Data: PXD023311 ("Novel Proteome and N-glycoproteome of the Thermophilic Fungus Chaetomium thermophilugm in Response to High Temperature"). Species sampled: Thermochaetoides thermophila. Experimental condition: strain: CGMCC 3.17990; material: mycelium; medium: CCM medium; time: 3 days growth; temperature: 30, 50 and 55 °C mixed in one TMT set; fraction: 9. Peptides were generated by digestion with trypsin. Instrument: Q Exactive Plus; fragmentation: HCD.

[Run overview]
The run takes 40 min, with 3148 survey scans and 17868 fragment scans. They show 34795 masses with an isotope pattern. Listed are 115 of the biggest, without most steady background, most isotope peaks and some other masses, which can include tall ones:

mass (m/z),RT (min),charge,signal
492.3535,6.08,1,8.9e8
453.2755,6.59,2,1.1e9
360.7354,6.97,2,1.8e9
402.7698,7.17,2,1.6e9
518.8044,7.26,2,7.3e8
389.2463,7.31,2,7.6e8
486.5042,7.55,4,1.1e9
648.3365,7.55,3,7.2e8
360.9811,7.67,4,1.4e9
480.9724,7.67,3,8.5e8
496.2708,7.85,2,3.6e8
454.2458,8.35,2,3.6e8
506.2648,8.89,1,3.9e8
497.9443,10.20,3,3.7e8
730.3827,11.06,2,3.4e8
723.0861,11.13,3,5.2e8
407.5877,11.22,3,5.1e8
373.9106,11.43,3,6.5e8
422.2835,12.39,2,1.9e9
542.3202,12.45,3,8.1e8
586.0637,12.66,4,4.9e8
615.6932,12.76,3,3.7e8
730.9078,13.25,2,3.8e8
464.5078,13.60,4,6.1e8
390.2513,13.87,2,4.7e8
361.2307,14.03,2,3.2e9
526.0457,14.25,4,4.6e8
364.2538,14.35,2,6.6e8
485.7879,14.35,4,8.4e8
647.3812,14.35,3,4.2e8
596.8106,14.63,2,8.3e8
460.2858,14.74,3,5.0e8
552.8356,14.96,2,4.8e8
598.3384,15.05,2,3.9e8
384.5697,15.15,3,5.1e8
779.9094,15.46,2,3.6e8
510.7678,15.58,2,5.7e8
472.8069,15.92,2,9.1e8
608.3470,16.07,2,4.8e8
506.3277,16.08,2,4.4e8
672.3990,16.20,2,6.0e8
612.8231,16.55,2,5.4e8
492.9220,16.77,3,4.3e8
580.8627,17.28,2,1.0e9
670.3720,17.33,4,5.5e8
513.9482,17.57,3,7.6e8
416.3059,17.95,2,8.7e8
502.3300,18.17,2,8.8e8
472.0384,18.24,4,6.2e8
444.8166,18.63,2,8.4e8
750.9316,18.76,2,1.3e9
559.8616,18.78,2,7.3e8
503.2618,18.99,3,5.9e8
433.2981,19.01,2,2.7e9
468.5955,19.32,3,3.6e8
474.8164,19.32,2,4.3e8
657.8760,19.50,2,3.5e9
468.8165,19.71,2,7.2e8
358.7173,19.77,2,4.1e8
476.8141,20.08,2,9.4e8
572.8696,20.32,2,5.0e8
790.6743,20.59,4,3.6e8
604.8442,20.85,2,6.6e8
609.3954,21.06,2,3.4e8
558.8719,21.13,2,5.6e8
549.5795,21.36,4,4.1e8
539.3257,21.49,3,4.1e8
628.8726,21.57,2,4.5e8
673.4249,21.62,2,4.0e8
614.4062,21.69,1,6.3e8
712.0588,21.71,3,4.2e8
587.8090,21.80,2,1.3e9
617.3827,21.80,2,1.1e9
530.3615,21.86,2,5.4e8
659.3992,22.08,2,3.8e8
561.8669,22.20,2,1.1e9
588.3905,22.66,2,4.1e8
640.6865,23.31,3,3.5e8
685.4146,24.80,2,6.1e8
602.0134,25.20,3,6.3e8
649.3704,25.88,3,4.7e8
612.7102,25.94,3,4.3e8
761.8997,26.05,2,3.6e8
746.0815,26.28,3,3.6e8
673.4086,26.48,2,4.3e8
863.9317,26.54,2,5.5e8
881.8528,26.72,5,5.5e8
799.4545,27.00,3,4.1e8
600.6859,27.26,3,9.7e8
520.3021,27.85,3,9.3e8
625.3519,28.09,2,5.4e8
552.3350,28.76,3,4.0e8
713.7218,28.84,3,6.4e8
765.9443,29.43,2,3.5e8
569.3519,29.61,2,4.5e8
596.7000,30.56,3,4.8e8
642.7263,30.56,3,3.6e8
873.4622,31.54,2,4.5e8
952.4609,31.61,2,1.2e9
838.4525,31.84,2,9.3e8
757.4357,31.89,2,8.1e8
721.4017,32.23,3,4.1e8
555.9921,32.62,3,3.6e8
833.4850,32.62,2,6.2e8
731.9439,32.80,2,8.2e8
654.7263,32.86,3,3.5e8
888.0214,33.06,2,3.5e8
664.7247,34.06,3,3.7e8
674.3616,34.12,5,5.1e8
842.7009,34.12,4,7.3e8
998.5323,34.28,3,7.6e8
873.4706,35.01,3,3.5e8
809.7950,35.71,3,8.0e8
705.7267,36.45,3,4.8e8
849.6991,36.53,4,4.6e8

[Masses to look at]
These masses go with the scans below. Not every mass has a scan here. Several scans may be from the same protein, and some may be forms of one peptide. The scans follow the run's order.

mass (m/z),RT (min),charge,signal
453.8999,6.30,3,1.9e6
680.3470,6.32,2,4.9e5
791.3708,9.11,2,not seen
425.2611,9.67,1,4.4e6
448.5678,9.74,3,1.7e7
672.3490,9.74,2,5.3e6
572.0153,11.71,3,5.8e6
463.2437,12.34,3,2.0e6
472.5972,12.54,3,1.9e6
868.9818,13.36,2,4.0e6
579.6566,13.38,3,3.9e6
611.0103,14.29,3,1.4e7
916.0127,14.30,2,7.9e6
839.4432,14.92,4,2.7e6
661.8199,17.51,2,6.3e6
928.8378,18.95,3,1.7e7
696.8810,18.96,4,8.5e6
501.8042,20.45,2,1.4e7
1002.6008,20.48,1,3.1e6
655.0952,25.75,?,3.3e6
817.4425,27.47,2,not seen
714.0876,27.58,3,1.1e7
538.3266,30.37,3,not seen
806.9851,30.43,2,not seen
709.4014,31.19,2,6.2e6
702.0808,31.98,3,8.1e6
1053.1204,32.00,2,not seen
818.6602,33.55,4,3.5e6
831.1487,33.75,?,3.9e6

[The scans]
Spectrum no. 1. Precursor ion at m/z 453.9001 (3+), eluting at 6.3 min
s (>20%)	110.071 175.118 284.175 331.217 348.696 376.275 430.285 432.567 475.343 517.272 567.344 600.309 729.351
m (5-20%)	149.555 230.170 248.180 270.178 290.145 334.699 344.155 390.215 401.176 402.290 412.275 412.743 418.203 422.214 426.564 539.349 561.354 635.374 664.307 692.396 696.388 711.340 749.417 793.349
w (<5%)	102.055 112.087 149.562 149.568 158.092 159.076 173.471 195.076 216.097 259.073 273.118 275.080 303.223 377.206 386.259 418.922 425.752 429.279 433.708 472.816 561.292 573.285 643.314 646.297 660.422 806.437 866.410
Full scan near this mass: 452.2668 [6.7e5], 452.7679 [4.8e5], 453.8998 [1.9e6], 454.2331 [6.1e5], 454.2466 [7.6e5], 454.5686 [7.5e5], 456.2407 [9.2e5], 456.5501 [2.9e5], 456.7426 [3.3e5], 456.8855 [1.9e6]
Putative peptide: (tmt)-TVHEM(ox)VQDR
Estimated confidence: 0.99
Protein: DNA-directed RNA polymerases I, II, and III subunit RPABC1 (CTHT_0030140, G0S3P6, Chaetomium thermophilum)
Ion assignments:
immonium E 102.055
immonium H 110.071
immonium R-NH3 112.087
y1-NH3 158.092
y1 175.118
cleaved tag 230.170
y2-NH3 273.118
b3++ 284.175
y2 290.145
a1 303.223
b1 331.217
b4++ 348.696
y3-NH3 401.176
a2 402.290
b2-H2O 412.275
y3 418.203
b5++ 422.214
b2 430.285
parent-CH4SO+++ 432.567
y4 517.272
a3 539.349
b3 567.344
y5-CH4SO 600.309
y5-H2O 646.297
y5 664.307
b4 696.388
y6-CH4SO 729.351
y6 793.349
y7-CH4SO 866.410

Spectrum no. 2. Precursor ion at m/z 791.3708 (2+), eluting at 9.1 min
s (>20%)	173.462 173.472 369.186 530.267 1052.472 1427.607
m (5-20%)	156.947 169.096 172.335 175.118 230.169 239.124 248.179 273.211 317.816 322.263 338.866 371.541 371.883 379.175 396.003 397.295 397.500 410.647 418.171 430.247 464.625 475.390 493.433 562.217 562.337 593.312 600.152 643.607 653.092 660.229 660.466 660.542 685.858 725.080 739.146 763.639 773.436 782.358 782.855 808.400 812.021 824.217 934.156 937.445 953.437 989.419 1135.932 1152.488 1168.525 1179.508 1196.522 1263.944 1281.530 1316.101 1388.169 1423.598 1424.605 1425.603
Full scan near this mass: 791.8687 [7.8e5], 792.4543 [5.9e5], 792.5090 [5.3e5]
Putative peptide: (tmt)-AEYTNEDGSPNR
Estimated confidence: 0.99
Protein: DNA-directed RNA polymerases I, II, and III subunit RPABC1 (CTHT_0030140, G0S3P6, Chaetomium thermophilum)
Ion assignments:
y1 175.118
cleaved tag 230.169
a1 273.211
y3-NH3 369.186
b2 430.247
y5 530.267
b3 593.312
parent-H2O++ 782.358
parent-NH3++ 782.855
b5 808.400
b6 937.445
y9 989.419
b7 1052.472
y10 1152.488
a9 1168.525
b9-NH3 1179.508
b9 1196.522
y11 1281.530

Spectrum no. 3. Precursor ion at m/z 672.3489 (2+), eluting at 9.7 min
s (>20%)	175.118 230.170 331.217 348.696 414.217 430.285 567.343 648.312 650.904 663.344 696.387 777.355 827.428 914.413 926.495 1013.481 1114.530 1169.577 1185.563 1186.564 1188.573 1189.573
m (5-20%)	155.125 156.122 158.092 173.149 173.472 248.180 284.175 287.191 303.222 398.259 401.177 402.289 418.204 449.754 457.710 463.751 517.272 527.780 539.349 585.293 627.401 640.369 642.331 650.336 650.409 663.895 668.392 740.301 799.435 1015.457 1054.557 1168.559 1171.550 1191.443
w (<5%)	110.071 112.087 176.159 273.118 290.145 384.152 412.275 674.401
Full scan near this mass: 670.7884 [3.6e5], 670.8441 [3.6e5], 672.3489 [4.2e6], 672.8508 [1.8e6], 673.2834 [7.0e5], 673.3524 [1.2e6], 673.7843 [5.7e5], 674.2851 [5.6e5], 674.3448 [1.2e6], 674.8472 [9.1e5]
Relative to scan 1, this peptide measures about 16.00 Da lighter. The peaks in common include scan 1's b2, b3, b4, b4++, y1, y2, y3 and y4. Shifted by that mass, divided by the ion's charge: scan 1's b5++ to 414.217, y5 to 648.312, y6 to 777.355.
Putative peptide: (tmt)-TVHEMVQDR
Estimated confidence: 0.99
Protein: DNA-directed RNA polymerases I, II, and III subunit RPABC1 (CTHT_0030140, G0S3P6, Chaetomium thermophilum)
Ion assignments:
immonium H 110.071
immonium R-NH3 112.087
y1-NH3 158.092
y1 175.118
cleaved tag 230.170
y2-NH3 273.118
y2 290.145
a1 303.222
b1 331.217
b4++ 348.696
y3-NH3 401.177
a2 402.289
b2-H2O 412.275
b5++ 414.217
y3 418.204
b2 430.285
y7++ 457.710
b6++ 463.751
y4 517.272
b7++ 527.780
a3 539.349
b3 567.343
b8++ 585.293
y5 648.312
parent-H2O++ 663.344
a4 668.392
b4 696.387
y6 777.355
a5 799.435
b5 827.428
y7 914.413
b6 926.495
y8 1013.481
b7 1054.557
b8 1169.577

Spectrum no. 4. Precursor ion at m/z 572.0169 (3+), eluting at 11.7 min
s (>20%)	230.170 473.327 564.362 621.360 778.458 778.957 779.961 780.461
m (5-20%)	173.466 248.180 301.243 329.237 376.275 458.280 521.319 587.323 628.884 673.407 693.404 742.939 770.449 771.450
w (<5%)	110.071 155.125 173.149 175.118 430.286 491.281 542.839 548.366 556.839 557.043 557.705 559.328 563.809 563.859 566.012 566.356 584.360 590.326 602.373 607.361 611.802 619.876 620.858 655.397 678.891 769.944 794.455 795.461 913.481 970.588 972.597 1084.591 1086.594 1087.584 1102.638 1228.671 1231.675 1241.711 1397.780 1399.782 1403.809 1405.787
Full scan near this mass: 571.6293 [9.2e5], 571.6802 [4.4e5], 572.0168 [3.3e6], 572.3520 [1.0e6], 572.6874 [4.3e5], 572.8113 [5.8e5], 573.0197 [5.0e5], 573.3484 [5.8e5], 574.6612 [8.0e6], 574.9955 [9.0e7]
Putative peptide: (tmt)-VEEPK(tmt)AEPK(tmt)
Estimated confidence: 0.99
Protein: Thioredoxin domain-containing protein (CTHT_0038460, G0S8L0, Chaetomium thermophilum)
Ion assignments:
cleaved tag 230.170
a1 301.243
b1 329.237
y1 376.275
a2 430.286
b2 458.280
y2 473.327
b5++ 521.319
b6++ 556.839
a3 559.328
y6++ 564.362
parent-H2O+++ 566.012
y3-H2O 584.360
b3 587.323
y3 602.373
y7-H2O++ 619.876
b7++ 621.360
y7++ 628.884
y4-H2O 655.397
y4 673.407
y8++ 693.404
b7 1241.711

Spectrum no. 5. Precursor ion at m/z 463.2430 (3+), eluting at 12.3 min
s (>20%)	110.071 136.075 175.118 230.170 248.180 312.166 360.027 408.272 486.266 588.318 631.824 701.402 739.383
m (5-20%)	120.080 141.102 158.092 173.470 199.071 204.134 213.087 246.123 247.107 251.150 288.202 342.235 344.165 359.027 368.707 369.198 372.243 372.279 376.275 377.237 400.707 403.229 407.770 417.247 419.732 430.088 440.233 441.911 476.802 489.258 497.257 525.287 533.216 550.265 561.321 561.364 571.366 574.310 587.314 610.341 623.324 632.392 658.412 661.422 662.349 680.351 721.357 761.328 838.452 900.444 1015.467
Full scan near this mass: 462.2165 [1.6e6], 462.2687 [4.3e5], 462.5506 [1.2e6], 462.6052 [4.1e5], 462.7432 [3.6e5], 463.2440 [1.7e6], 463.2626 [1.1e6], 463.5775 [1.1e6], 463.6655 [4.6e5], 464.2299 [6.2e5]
Putative peptide: (tmt)-AATDLHM(ox)LDR
Estimated confidence: 0.99
Protein: Uncharacterized protein (CTHT_0063190, G0SEB8, Chaetomium thermophilum)
Ion assignments:
immonium H 110.071
y1-NH3 158.092
y1 175.118
cleaved tag 230.170
y5-CH4SO++ 312.166
y5++ 344.165
y6-CH4SO++ 368.707
b2 372.243
y6++ 400.707
y3 403.229
b6++ 419.732
parent-CH4SO+++ 441.911
y4-CH4SO 486.266
y4 550.265
b4 588.318
y5-CH4SO 623.324
b5 701.402
b6 838.452

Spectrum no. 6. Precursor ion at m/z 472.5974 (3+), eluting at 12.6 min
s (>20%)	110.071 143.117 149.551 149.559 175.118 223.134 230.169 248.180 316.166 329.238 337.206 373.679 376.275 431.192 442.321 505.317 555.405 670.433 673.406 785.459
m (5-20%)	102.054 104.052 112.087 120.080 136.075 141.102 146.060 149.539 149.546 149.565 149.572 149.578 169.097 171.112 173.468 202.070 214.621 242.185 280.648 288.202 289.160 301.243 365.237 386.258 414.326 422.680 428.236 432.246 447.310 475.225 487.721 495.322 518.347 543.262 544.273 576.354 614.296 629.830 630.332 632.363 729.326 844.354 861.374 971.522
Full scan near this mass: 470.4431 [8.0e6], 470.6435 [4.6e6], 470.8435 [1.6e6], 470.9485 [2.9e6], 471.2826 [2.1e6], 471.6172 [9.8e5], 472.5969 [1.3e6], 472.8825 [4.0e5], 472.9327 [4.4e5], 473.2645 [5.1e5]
Putative peptide: (tmt)-VIIN(deam)DADNRR
Estimated confidence: 0.99
Protein: Thioredoxin domain-containing protein (CTHT_0038460, G0S8L0, Chaetomium thermophilum)
Ion assignments:
immonium R-NH3 112.087
y1 175.118
y3-NH3++ 214.621
y3++ 223.134
cleaved tag 230.169
y4++ 280.648
a1 301.243
y5++ 316.166
b1 329.238
y6++ 373.679
a2 414.326
y7-NH3++ 422.680
y3-NH3 428.236
y7++ 431.192
b2 442.321
y4-NH3 543.262
y9++ 544.273
b3 555.405
y5-NH3 614.296
b4 670.433
y6-NH3 729.326
b5 785.459
y7-NH3 844.354
y7 861.374
b7 971.522

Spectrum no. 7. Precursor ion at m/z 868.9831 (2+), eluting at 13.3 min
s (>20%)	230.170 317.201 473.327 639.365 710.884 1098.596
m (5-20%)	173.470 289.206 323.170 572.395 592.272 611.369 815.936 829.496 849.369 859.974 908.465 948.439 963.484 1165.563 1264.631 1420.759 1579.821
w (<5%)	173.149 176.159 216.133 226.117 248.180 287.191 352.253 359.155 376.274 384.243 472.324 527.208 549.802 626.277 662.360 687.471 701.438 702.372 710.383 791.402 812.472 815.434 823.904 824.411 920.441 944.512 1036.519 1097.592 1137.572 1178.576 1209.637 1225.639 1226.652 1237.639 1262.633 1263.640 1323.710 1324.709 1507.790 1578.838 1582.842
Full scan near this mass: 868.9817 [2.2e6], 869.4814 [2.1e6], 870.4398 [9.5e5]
Putative peptide: (tmt)-SPPQPGDQEVPK(tmt)
Estimated confidence: 0.99
Protein: Calponin-homology (CH) domain-containing protein (CTHT_0023450, G0S4T4, Chaetomium thermophilum)
Ion assignments:
internal PQ 226.117
cleaved tag 230.170
a1 289.206
b1 317.201
internal PPQ 323.170
y1 376.274
y2 473.327
internal PGDQE 527.208
y8++ 549.802
y3 572.395
internal PPQPGD 592.272
a4 611.369
internal PGDQEV 626.277
b4 639.365
y10++ 662.360
y4 701.438
y11-NH3++ 702.372
y11++ 710.884
y5-NH3 812.472
y5 829.496
parent-H2O++ 859.974
b7 908.465
b8 1036.519
y8 1098.596
a9 1137.572
b9 1165.563
y9-NH3 1209.637
y9 1226.652
b10 1264.631
y10 1323.710
y10 isotope 1324.709
y11 1420.759

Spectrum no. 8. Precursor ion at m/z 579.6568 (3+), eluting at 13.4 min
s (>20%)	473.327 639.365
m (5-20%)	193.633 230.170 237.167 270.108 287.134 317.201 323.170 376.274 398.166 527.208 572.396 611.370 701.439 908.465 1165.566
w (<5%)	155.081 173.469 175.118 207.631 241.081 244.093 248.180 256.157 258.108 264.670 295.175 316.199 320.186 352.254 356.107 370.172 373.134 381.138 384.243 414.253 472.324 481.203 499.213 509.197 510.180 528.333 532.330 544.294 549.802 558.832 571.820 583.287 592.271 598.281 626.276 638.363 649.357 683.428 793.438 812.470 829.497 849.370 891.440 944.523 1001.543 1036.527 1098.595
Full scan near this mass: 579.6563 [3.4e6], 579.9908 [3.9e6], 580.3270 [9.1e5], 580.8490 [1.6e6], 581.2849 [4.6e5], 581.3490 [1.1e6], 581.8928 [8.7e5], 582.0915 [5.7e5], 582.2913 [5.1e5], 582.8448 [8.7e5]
Same neutral mass as scan 7, at another charge and at about the same time. Recurring here: that scan's b9, y1, y2, y3, y4, y5, y8 and y8++.
Putative peptide: (tmt)-SPPQPGDQEVPK(tmt)
Estimated confidence: 0.99
Protein: Calponin-homology (CH) domain-containing protein (CTHT_0023450, G0S4T4, Chaetomium thermophilum)
Ion assignments:
internal PG 155.081
cleaved tag 230.170
y2++ 237.167
internal DQ 244.093
internal QE 258.108
internal PGD 270.108
b1 317.201
internal PPQ 323.170
internal DQE 373.134
y1 376.274
internal QPGD 398.166
b2 414.253
y2 473.327
internal PGDQE 527.208
y8++ 549.802
y3 572.396
internal PPQPGD 592.271
a4 611.370
internal PGDQEV 626.276
b4 639.365
y4-H2O 683.428
y4 701.439
b6 793.438
y5-NH3 812.470
y5 829.497
b7-NH3 891.440
b7 908.465
y6 944.523
y7 1001.543
b8 1036.527
y8 1098.595
b9 1165.566

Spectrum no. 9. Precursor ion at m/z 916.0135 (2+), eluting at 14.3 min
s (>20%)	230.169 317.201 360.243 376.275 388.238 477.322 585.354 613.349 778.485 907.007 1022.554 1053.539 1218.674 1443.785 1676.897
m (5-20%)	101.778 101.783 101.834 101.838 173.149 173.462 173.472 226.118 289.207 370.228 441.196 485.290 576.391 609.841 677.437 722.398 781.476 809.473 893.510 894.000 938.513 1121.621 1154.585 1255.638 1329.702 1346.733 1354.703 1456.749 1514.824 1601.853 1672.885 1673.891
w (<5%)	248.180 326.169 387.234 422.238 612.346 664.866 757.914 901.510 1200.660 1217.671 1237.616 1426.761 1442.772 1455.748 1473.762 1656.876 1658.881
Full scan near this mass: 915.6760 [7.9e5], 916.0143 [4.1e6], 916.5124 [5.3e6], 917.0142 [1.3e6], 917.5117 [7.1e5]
Putative peptide: (tmt)-SAPQPVEDTTVTK(tmt)
Estimated confidence: 0.99
Protein: Thioredoxin domain-containing protein (CTHT_0038460, G0S8L0, Chaetomium thermophilum)
Ion assignments:
internal PQ 226.118
cleaved tag 230.169
a1 289.207
b1 317.201
internal PVE 326.169
a2 360.243
b2-H2O 370.228
y1 376.275
b2 388.238
internal PQPV 422.238
internal PVED 441.196
y2 477.322
b3 485.290
y3 576.391
a4 585.354
y9++ 609.841
b4 613.349
y10-H2O++ 664.866
y4 677.437
y11++ 722.398
y12++ 757.914
y5 778.485
a6 781.476
b6 809.473
y6 893.510
parent-H2O++ 907.007
b7 938.513
y7 1022.554
b8 1053.539
y8 1121.621
b9 1154.585
y9-H2O 1200.660
y9 1218.674
b10-H2O 1237.616
b10 1255.638
y10-NH3 1329.702
y10 1346.733
b11 1354.703
y11-NH3 1426.761
y11 1443.785
b12 1455.748
b12 isotope 1456.749
y12 1514.824

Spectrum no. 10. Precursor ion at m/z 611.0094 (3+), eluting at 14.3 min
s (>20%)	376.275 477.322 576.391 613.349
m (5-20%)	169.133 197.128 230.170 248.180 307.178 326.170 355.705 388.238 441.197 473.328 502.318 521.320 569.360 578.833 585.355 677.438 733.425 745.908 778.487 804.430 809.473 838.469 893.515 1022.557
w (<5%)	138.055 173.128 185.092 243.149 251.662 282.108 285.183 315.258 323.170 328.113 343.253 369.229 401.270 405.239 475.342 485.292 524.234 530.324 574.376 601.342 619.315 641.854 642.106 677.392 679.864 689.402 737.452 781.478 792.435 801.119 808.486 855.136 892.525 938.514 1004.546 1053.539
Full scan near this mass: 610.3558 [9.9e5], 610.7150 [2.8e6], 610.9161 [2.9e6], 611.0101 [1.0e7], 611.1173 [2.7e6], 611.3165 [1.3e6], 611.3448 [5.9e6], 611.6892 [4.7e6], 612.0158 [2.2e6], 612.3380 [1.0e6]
The same neutral mass as scan 9, in a different charge state and at about the same time. The peaks in common include that scan's b8, y1, y2, y3, y4, y5, y6 and y7.
Putative peptide: (tmt)-SAPQPVEDTTVTK(tmt)
Estimated confidence: 0.99
Protein: Thioredoxin domain-containing protein (CTHT_0038460, G0S8L0, Chaetomium thermophilum)
Ion assignments:
internal PV-CO 169.133
internal PV 197.128
cleaved tag 230.170
internal PQP 323.170
internal PVE 326.170
y1 376.275
b2 388.238
internal PVED 441.197
y2 477.322
b3 485.292
y3 576.391
a4 585.355
b4 613.349
y4 677.438
y5 778.487
a6 781.478
b6 809.473
y6 893.515
b7 938.514
y7-H2O 1004.546
y7 1022.557
b8 1053.539

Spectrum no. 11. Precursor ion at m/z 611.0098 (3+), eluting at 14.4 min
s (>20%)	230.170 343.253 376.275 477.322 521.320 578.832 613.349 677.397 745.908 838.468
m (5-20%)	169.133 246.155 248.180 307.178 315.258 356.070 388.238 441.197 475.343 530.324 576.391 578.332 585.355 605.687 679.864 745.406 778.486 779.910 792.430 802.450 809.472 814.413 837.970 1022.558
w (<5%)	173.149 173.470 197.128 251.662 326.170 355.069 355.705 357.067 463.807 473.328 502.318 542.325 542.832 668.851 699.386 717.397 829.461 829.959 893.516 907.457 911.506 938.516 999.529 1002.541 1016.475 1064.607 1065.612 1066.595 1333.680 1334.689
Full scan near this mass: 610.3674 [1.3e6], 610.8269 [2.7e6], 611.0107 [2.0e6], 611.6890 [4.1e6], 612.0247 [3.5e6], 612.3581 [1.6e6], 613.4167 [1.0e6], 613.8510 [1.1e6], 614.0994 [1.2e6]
Same precursor as scan 10 and at about the same time. The peaks in common include that scan's b6, b7, y1, y2, y3, y5, y6 and y7.
Putative peptide: (tmt)-SAPQPVEDTTVTK(tmt)
Estimated confidence: 0.99
Protein: Thioredoxin domain-containing protein (CTHT_0038460, G0S8L0, Chaetomium thermophilum)
Ion assignments:
cleaved tag 230.170
internal PVE 326.170
y1 376.275
b2 388.238
internal PVED 441.197
y2 477.322
y3 576.391
a4 585.355
b4 613.349
y5 778.486
b6 809.472
y6 893.516
b7 938.516
y7 1022.558

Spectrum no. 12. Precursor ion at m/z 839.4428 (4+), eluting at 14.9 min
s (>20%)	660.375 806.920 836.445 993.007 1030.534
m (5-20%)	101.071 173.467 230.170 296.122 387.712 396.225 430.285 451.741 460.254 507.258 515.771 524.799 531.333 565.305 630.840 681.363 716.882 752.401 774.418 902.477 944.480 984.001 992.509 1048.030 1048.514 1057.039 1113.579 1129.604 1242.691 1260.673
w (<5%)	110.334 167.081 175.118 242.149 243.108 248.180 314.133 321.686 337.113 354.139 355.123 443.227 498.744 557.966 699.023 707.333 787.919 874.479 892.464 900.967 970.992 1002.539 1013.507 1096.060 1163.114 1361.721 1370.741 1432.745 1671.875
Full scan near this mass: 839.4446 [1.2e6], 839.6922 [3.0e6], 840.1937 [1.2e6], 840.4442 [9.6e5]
Putative peptide: (tmt)-TVTENQQVLQPSEPAAATPDK(tmt)TGEQTR
Estimated confidence: 0.99
Protein: Thymidylate synthase (CTHT_0019530, G0S337, Chaetomium thermophilum)
Ion assignments:
immonium Q 101.071
y1 175.118
cleaved tag 230.170
internal LQ 242.149
internal NQ 243.108
internal PSE-H2O 296.122
internal PSE 314.133
b2 430.285
y7++ 524.799
b3 531.333
y14+++ 557.966
y9++ 630.840
b4 660.375
y10++ 681.363
y11++ 716.882
y12++ 752.401
b5 774.418
y13++ 787.919
y14++ 836.445
a6 874.479
y15++ 900.967
b6 902.477
y16++ 944.480
y17-H2O++ 984.001
y17++ 993.007
a7 1002.539
b7-NH3 1013.507
b7 1030.534
y18-H2O++ 1048.030
y18-NH3++ 1048.514
y18++ 1057.039
y19++ 1113.579
b8 1129.604
y20++ 1163.114
b9 1242.691
y9 1260.673
y10 1361.721
b10 1370.741
y11 1432.745
y14 1671.875

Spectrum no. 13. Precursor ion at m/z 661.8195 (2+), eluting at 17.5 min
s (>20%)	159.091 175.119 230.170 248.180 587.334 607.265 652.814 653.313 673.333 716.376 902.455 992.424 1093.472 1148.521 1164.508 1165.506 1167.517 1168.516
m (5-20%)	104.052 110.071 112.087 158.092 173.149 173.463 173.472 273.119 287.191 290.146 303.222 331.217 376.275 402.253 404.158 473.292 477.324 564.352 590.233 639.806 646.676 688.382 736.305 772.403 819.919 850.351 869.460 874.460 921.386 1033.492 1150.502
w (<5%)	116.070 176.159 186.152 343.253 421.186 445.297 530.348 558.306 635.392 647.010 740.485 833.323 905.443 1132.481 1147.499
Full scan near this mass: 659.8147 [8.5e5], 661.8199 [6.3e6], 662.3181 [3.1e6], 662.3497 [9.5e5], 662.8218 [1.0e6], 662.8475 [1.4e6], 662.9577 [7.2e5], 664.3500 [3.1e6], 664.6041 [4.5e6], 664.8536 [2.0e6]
Putative peptide: (tmt)-TAANEWMDR
Estimated confidence: 0.99
Protein: Thioredoxin domain-containing protein (CTHT_0038460, G0S8L0, Chaetomium thermophilum)
Ion assignments:
immonium M 104.052
immonium R-NH3 112.087
y1-NH3 158.092
immonium W 159.091
y1 175.119
cleaved tag 230.170
y2-NH3 273.119
y2 290.146
a1 303.222
b1 331.217
b2 402.253
y3-NH3 404.158
y3 421.186
a3 445.297
b3 473.292
b4 587.334
y4-NH3 590.233
y4 607.265
parent-H2O++ 652.814
parent-NH3++ 653.313
a5 688.382
b5 716.376
y5 736.305
y6-NH3 833.323
y6 850.351
a6 874.460
b6 902.455
y7 921.386
y8 992.424
b7 1033.492
b8 1148.521

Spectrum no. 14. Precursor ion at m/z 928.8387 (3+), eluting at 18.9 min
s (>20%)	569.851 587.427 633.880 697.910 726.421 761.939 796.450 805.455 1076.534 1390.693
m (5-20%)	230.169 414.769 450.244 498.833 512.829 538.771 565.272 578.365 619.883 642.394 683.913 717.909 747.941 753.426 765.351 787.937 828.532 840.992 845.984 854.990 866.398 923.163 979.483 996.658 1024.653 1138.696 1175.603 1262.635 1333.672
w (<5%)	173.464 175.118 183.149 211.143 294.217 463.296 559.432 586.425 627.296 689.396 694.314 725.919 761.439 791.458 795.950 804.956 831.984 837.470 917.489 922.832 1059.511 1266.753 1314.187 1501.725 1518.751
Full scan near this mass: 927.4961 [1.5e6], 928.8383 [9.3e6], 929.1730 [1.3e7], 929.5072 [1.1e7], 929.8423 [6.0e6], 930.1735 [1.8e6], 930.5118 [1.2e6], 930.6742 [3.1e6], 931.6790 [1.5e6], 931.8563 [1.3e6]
Putative peptide: (tmt)-K(tmt)PSGPVNQQGASVPLTAEDFQR
Estimated confidence: 0.99
Protein: Thioredoxin domain-containing protein (CTHT_0038460, G0S8L0, Chaetomium thermophilum)
Ion assignments:
y1 175.118
internal PL-CO 183.149
internal PL 211.143
cleaved tag 230.169
b1++ 294.217
b4++ 414.769
y3 450.244
b5++ 463.296
b6++ 512.829
y9++ 538.771
a1 559.432
y4 565.272
b7++ 569.851
b1 587.427
internal PLTAED 627.296
b8++ 633.880
b9-NH3++ 689.396
y5 694.314
b9++ 697.910
b10-NH3++ 717.909
b10++ 726.421
b11-NH3++ 753.426
b11++ 761.939
y6 765.351
b12-H2O++ 796.450
b12++ 805.455
b4 828.532
b13-H2O++ 845.984
b13++ 854.990
y7 866.398
parent-H2O+++ 922.832
parent-NH3+++ 923.163
y8 979.483
a6 996.658
b6 1024.653
y9-NH3 1059.511
y9 1076.534
b7 1138.696
y10 1175.603
y11 1262.635
b8 1266.753
y12 1333.672
y13 1390.693
y14-NH3 1501.725
y14 1518.751

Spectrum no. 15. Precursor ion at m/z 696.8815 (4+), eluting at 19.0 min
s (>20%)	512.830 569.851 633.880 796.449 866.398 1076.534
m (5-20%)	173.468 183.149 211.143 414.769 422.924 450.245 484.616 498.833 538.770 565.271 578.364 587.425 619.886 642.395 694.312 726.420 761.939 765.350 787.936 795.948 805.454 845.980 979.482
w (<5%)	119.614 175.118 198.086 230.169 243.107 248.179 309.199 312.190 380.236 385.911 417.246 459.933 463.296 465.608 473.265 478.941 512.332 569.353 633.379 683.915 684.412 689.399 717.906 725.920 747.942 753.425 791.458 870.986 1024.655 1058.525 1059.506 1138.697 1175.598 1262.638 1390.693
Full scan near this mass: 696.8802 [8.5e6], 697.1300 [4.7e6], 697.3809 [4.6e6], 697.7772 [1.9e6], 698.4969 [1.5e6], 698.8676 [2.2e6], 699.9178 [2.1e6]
Same neutral mass as scan 14, in a different charge state and at about the same time. Shared peaks include scan 14's y6, y7, y8, y9, y9++, y10, y11 and y13.
Putative peptide: (tmt)-K(tmt)PSGPVNQQGASVPLTAEDFQR
Estimated confidence: 0.99
Protein: Thioredoxin domain-containing protein (CTHT_0038460, G0S8L0, Chaetomium thermophilum)
Ion assignments:
y1 175.118
internal PL-CO 183.149
internal PL 211.143
cleaved tag 230.169
internal NQ 243.107
internal PLT 312.190
b4++ 414.769
y3 450.245
b5++ 463.296
b6++ 512.830
y9++ 538.770
y4 565.271
b7++ 569.851
b1 587.425
b8++ 633.880
b9-NH3++ 689.399
y5 694.312
b10-NH3++ 717.906
b10++ 726.420
b11-NH3++ 753.425
b11++ 761.939
y6 765.350
b12-H2O++ 796.449
b12++ 805.454
b13-H2O++ 845.980
y7 866.398
y8 979.482
b6 1024.655
y9-H2O 1058.525
y9-NH3 1059.506
y9 1076.534
b7 1138.697
y10 1175.598
y11 1262.638
y13 1390.693

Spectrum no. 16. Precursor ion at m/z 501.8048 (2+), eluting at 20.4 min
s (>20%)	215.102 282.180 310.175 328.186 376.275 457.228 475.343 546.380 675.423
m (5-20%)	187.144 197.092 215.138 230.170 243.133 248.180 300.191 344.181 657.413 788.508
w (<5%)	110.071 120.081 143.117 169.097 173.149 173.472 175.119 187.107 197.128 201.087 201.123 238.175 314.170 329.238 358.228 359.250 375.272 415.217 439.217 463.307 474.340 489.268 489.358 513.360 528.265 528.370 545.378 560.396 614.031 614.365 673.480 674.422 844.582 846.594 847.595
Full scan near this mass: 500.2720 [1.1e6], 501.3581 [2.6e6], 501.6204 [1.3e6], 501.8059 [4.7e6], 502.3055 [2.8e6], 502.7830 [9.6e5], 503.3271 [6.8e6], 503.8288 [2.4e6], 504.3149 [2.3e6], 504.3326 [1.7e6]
Putative peptide: (ac)-ATLEAVK(tmt)
Estimated confidence: 0.99
Protein: Methylthioribose-1-phosphate isomerase (MRI1, G0RXR7, Chaetomium thermophilum)
Ion assignments:
a2 187.107
internal TL-CO 187.144
b2-H2O 197.092
internal TL-H2O 197.128
internal EA 201.087
b2 215.102
internal TL 215.138
cleaved tag 230.170
internal LE 243.133
a3 300.191
b3-H2O 310.175
internal LEA 314.170
b3 328.186
internal TLE 344.181
y1-NH3 359.250
y1 376.275
internal TLEA 415.217
b4-H2O 439.217
b4 457.228
y2 475.343
b5 528.265
y3-H2O 528.370
y3 546.380
y4-H2O 657.413
y4 675.423
y5 788.508

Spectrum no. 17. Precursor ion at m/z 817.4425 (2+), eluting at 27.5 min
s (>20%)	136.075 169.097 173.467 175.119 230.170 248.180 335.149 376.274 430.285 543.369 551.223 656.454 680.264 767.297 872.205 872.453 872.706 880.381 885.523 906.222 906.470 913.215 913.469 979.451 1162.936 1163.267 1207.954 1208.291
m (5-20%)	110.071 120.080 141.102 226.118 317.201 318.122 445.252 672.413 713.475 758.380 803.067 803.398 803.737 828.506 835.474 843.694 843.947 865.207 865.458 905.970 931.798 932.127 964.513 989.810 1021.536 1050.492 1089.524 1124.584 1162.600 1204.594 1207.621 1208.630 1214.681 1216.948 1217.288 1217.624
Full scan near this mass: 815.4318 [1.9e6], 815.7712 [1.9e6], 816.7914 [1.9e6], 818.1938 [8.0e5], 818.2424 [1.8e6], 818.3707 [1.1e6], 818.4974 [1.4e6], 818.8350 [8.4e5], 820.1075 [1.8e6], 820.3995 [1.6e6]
Putative peptide: (tmt)-SLLEREMELER
Estimated confidence: 0.75
Protein: Calponin-homology (CH) domain-containing protein (CTHT_0023450, G0S4T4, Chaetomium thermophilum), if the peptide is right
Ion assignments:
y1 175.119
cleaved tag 230.170
b1 317.201
b2 430.285
b3 543.369
b4 672.413
b5 828.506
y9 1204.594

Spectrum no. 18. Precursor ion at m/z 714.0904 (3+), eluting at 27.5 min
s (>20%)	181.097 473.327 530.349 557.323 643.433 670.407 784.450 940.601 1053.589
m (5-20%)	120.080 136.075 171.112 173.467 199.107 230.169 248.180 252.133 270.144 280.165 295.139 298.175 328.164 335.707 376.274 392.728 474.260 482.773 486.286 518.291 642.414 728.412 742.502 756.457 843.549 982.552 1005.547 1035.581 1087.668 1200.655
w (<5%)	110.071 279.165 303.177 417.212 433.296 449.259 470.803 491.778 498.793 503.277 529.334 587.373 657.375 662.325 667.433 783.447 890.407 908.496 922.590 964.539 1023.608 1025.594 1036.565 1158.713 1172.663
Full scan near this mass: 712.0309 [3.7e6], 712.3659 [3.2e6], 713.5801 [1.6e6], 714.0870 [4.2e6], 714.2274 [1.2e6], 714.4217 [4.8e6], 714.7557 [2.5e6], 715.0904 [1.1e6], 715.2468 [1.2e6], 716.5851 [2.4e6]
Putative peptide: (tmt)-AANAINPTAFPTVIGPK(tmt)
Estimated confidence: 0.99
Protein: Calponin-homology (CH) domain-containing protein (CTHT_0023450, G0S4T4, Chaetomium thermophilum)
Ion assignments:
immonium F 120.080
internal IG 171.112
internal PT-H2O 181.097
internal PT 199.107
cleaved tag 230.169
internal PTA-H2O 252.133
internal PTA 270.144
internal PTV-H2O 280.165
internal PTV 298.175
y1 376.274
internal PTAF 417.212
y7++ 470.803
y2 473.327
b3 486.286
y3 530.349
b4 557.323
a5 642.414
y4 643.433
b5 670.407
y5 742.502
a6 756.457
b6 784.450
y6 843.549
y7-H2O 922.590
y7 940.601
b8-H2O 964.539
b8 982.552
a9 1025.594
b9-H2O 1035.581
b9-NH3 1036.565
b9 1053.589
y8 1087.668
y9 1158.713
a10 1172.663
b10 1200.655

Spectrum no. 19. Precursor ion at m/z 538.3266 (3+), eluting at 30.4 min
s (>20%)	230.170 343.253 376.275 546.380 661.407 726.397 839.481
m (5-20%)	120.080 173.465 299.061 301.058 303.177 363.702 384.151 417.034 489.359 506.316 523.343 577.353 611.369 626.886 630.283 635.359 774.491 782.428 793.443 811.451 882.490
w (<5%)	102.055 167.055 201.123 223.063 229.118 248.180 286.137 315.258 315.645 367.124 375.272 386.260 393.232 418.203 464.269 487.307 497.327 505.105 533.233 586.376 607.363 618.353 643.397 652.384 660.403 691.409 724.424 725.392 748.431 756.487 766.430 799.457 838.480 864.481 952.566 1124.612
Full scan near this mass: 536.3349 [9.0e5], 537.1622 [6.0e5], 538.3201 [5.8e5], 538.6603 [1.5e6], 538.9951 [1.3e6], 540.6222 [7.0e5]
Putative peptide: (tmt)-LPGNDLLDGLK(tmt)
Estimated confidence: 0.99
Protein: Calponin-homology (CH) domain-containing protein (CTHT_0023450, G0S4T4, Chaetomium thermophilum)
Ion assignments:
internal DL-CO 201.123
internal DL 229.118
cleaved tag 230.170
internal LDG 286.137
a1 315.258
b1 343.253
y1 376.275
internal PGND 384.151
y2 489.359
b3 497.327
y3 546.380
b4 611.369
y4-H2O 643.397
y4 661.407
b5 726.397
y5-H2O 756.487
y5 774.491
b6 839.481
b7 952.566
b9 1124.612
Probable co-eluting peptide: (tmt)-FSIFSAVPDDQR [z=3] - y2 303.177, y3 418.203, b2 464.269, y4 533.233, b3 577.353, y5 630.283, b4 724.424, b5 811.451, b6 882.490

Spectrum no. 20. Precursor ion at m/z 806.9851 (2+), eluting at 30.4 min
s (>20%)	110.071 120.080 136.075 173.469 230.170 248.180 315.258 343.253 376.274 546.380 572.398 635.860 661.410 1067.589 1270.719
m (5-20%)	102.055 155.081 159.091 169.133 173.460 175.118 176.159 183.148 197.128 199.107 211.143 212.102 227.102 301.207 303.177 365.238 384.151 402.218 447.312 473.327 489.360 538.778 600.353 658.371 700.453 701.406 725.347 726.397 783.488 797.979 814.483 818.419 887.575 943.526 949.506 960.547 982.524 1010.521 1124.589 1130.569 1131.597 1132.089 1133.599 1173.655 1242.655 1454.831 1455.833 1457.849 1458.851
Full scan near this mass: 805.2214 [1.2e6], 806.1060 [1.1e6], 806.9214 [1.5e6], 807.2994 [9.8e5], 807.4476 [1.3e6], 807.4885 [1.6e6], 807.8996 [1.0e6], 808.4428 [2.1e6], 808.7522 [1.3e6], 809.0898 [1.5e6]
The same neutral mass as scan 19, in a different charge state and at about the same time. The peaks in common include scan 19's b1, b5, y1, y2, y3 and y4.
Putative peptide: (tmt)-LPGNDLLDGLK(tmt)
Estimated confidence: 0.99
Protein: Calponin-homology (CH) domain-containing protein (CTHT_0023450, G0S4T4, Chaetomium thermophilum)
Ion assignments:
cleaved tag 230.170
a1 315.258
b1 343.253
y1 376.274
internal PGND 384.151
y2 489.360
y3 546.380
y10++ 635.860
y4 661.410
b5 726.397
parent-H2O++ 797.979
y6 887.575
b8 1067.589
y9 1173.655
y10 1270.719

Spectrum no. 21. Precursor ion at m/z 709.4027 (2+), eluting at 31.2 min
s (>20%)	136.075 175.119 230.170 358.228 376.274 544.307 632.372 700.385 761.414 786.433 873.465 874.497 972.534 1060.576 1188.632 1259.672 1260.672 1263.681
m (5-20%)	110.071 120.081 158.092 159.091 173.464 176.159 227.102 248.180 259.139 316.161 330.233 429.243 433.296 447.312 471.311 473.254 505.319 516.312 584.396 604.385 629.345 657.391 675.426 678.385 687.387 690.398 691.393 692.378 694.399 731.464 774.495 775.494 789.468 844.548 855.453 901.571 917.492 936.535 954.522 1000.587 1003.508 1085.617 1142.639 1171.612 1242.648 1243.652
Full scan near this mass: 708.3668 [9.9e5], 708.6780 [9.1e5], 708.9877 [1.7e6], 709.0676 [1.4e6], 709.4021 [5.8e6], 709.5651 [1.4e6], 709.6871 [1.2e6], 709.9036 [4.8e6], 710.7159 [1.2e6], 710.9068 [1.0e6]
Putative peptide: (tmt)-QWIESVLGTR
Estimated confidence: 0.99
Protein: Calponin-homology (CH) domain-containing protein (CTHT_0023450, G0S4T4, Chaetomium thermophilum)
Ion assignments:
y1-NH3 158.092
immonium W 159.091
y1 175.119
cleaved tag 230.170
y2-NH3 259.139
y3-NH3 316.161
a1 330.233
b1 358.228
y4-NH3 429.243
a2 516.312
b2 544.307
y6 632.372
b3 657.391
y7 761.414
b4 786.433
b5-H2O 855.453
b5 873.465
y8 874.497
b6-H2O 954.522
b6 972.534
y9 1060.576
b7 1085.617
b8 1142.639

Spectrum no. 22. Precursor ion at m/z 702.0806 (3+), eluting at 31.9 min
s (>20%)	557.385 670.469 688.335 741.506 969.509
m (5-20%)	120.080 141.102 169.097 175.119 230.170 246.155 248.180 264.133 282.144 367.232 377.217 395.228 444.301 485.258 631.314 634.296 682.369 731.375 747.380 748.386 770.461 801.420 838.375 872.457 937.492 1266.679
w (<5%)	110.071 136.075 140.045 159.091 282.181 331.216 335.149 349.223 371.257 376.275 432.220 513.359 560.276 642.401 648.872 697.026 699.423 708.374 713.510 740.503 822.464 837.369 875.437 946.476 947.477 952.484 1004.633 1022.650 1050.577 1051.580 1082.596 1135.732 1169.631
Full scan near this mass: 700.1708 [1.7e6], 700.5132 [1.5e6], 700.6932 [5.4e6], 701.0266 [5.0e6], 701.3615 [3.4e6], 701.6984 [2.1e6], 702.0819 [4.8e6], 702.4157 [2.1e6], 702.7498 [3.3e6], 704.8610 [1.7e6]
Putative peptide: (tmt)-TLLLAPPSLPALGAQGEAR
Estimated confidence: 0.99
Protein: Uncharacterized protein (CTHT_0063190, G0SEB8, Chaetomium thermophilum)
Ion assignments:
internal AP-CO 141.102
internal AP 169.097
y1 175.119
cleaved tag 230.170
y2 246.155
internal PPS-H2O 264.133
internal PPS 282.144
internal LAP 282.181
b1 331.216
internal PPSL 395.228
y4 432.220
b2 444.301
y10++ 485.258
b3 557.385
y5 560.276
y6 631.314
b4 670.469
y14++ 682.369
y7 688.335
a5 713.510
b5 741.506
y8 801.420
y17-NH3++ 822.464
y9 872.457
y10-NH3 952.484
y10 969.509
b8-H2O 1004.633
b8 1022.650
y11 1082.596
b9 1135.732
y12 1169.631
y13 1266.679

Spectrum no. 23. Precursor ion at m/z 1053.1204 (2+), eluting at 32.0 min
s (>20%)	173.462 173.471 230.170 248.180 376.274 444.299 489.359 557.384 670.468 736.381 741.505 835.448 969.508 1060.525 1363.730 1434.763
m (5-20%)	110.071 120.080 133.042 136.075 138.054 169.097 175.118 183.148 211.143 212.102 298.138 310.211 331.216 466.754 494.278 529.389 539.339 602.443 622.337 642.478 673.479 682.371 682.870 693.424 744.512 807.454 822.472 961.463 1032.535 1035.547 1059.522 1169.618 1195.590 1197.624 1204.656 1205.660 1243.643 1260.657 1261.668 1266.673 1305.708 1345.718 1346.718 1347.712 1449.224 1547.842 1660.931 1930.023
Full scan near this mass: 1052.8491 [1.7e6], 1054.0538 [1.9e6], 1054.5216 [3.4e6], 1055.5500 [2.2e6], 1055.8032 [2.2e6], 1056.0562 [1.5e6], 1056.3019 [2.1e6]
Putative peptide: (tmt)-TLLLAPPSLPALGAQGEAR picked at isotope +1
Estimated confidence: 0.99
Protein: Uncharacterized protein (CTHT_0063190, G0SEB8, Chaetomium thermophilum)
Ion assignments:
internal AP 169.097
y1 175.118
internal LP-CO 183.148
internal LP 211.143
cleaved tag 230.170
b1 331.216
b2 444.299
a3 529.389
b3 557.384
b4 670.468
y14++ 682.371
y14++ isotope 682.870
b5 741.505
y10 969.508
y12 1169.618
y13 1266.673
y14-H2O 1345.718
y14-H2O isotope 1346.718
y14-H2O 2nd isotope 1347.712
y14 1363.730
y15 1434.763
y16 1547.842
y17 1660.931

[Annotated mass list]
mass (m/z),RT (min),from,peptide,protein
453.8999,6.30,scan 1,(tmt)-TVHEM(ox)VQDR,"DNA-directed RNA polymerases I, II, and III subunit RPABC1 (G0S3P6)"
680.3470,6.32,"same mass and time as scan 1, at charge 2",(tmt)-TVHEM(ox)VQDR,"DNA-directed RNA polymerases I, II, and III subunit RPABC1 (G0S3P6)"
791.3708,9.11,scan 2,(tmt)-AEYTNEDGSPNR,"DNA-directed RNA polymerases I, II, and III subunit RPABC1 (G0S3P6)"
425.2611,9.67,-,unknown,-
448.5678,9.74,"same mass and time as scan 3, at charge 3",(tmt)-TVHEMVQDR,"DNA-directed RNA polymerases I, II, and III subunit RPABC1 (G0S3P6)"
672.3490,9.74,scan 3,(tmt)-TVHEMVQDR,"DNA-directed RNA polymerases I, II, and III subunit RPABC1 (G0S3P6)"
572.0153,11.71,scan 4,(tmt)-VEEPK(tmt)AEPK(tmt),Thioredoxin domain-containing protein (G0S8L0)
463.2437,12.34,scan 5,(tmt)-AATDLHM(ox)LDR,Uncharacterized protein (G0SEB8)
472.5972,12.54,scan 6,(tmt)-VIIN(deam)DADNRR,Thioredoxin domain-containing protein (G0S8L0)
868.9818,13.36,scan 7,(tmt)-SPPQPGDQEVPK(tmt),Calponin-homology (CH) domain-containing protein (G0S4T4)
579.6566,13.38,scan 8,(tmt)-SPPQPGDQEVPK(tmt),Calponin-homology (CH) domain-containing protein (G0S4T4)
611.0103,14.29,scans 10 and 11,(tmt)-SAPQPVEDTTVTK(tmt),Thioredoxin domain-containing protein (G0S8L0)
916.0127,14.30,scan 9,(tmt)-SAPQPVEDTTVTK(tmt),Thioredoxin domain-containing protein (G0S8L0)
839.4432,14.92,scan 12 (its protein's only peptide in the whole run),(tmt)-TVTENQQVLQPSEPAAATPDK(tmt)TGEQTR,Thymidylate synthase (G0S337) (rests on one peptide)
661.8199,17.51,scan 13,(tmt)-TAANEWMDR,Thioredoxin domain-containing protein (G0S8L0)
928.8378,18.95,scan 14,(tmt)-K(tmt)PSGPVNQQGASVPLTAEDFQR,Thioredoxin domain-containing protein (G0S8L0)
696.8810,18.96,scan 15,(tmt)-K(tmt)PSGPVNQQGASVPLTAEDFQR,Thioredoxin domain-containing protein (G0S8L0)
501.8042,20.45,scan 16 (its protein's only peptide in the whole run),(ac)-ATLEAVK(tmt),MRI1 (rests on one peptide)
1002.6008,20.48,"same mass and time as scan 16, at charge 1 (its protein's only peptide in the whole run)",(ac)-ATLEAVK(tmt),MRI1 (rests on one peptide)
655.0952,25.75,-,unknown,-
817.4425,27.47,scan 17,(tmt)-SLLEREMELER (uncertain),"Calponin-homology (CH) domain-containing protein (G0S4T4), if the peptide is right"
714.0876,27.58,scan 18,(tmt)-AANAINPTAFPTVIGPK(tmt),Calponin-homology (CH) domain-containing protein (G0S4T4)
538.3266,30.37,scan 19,(tmt)-LPGNDLLDGLK(tmt),Calponin-homology (CH) domain-containing protein (G0S4T4)
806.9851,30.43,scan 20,(tmt)-LPGNDLLDGLK(tmt),Calponin-homology (CH) domain-containing protein (G0S4T4)
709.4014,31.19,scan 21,(tmt)-QWIESVLGTR,Calponin-homology (CH) domain-containing protein (G0S4T4)
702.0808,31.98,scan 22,(tmt)-TLLLAPPSLPALGAQGEAR,Uncharacterized protein (G0SEB8)
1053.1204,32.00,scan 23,(tmt)-TLLLAPPSLPALGAQGEAR picked at isotope +1,Uncharacterized protein (G0SEB8)
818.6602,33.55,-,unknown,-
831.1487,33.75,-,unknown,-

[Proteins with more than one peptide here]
- Scans 1, 2 and 3: 2 peptides of DNA-directed RNA polymerases I, II, and III subunit RPABC1 (CTHT_0030140, G0S3P6, Chaetomium thermophilum). These scans cover residues 23-31 and 49-60 of its 547 residues.
- Scans 4, 6, 9, 10, 11, 13, 14 and 15: 5 peptides of Thioredoxin domain-containing protein (CTHT_0038460, G0S8L0, Chaetomium thermophilum). These scans cover residues 179-191, 223-231, 281-302, 544-552 and 631-640 of its 750 residues.
- Scans 5, 22 and 23: 2 peptides of Uncharacterized protein (CTHT_0063190, G0SEB8, Chaetomium thermophilum). These scans cover residues 35-53 and 64-73 of its 336 residues.
- Scans 7, 8, 18, 19, 20 and 21: 4 peptides of Calponin-homology (CH) domain-containing protein (CTHT_0023450, G0S4T4, Chaetomium thermophilum). These scans cover residues 29-49, 126-142 and 568-579 of its 700 residues. Scan 17 may belong here too.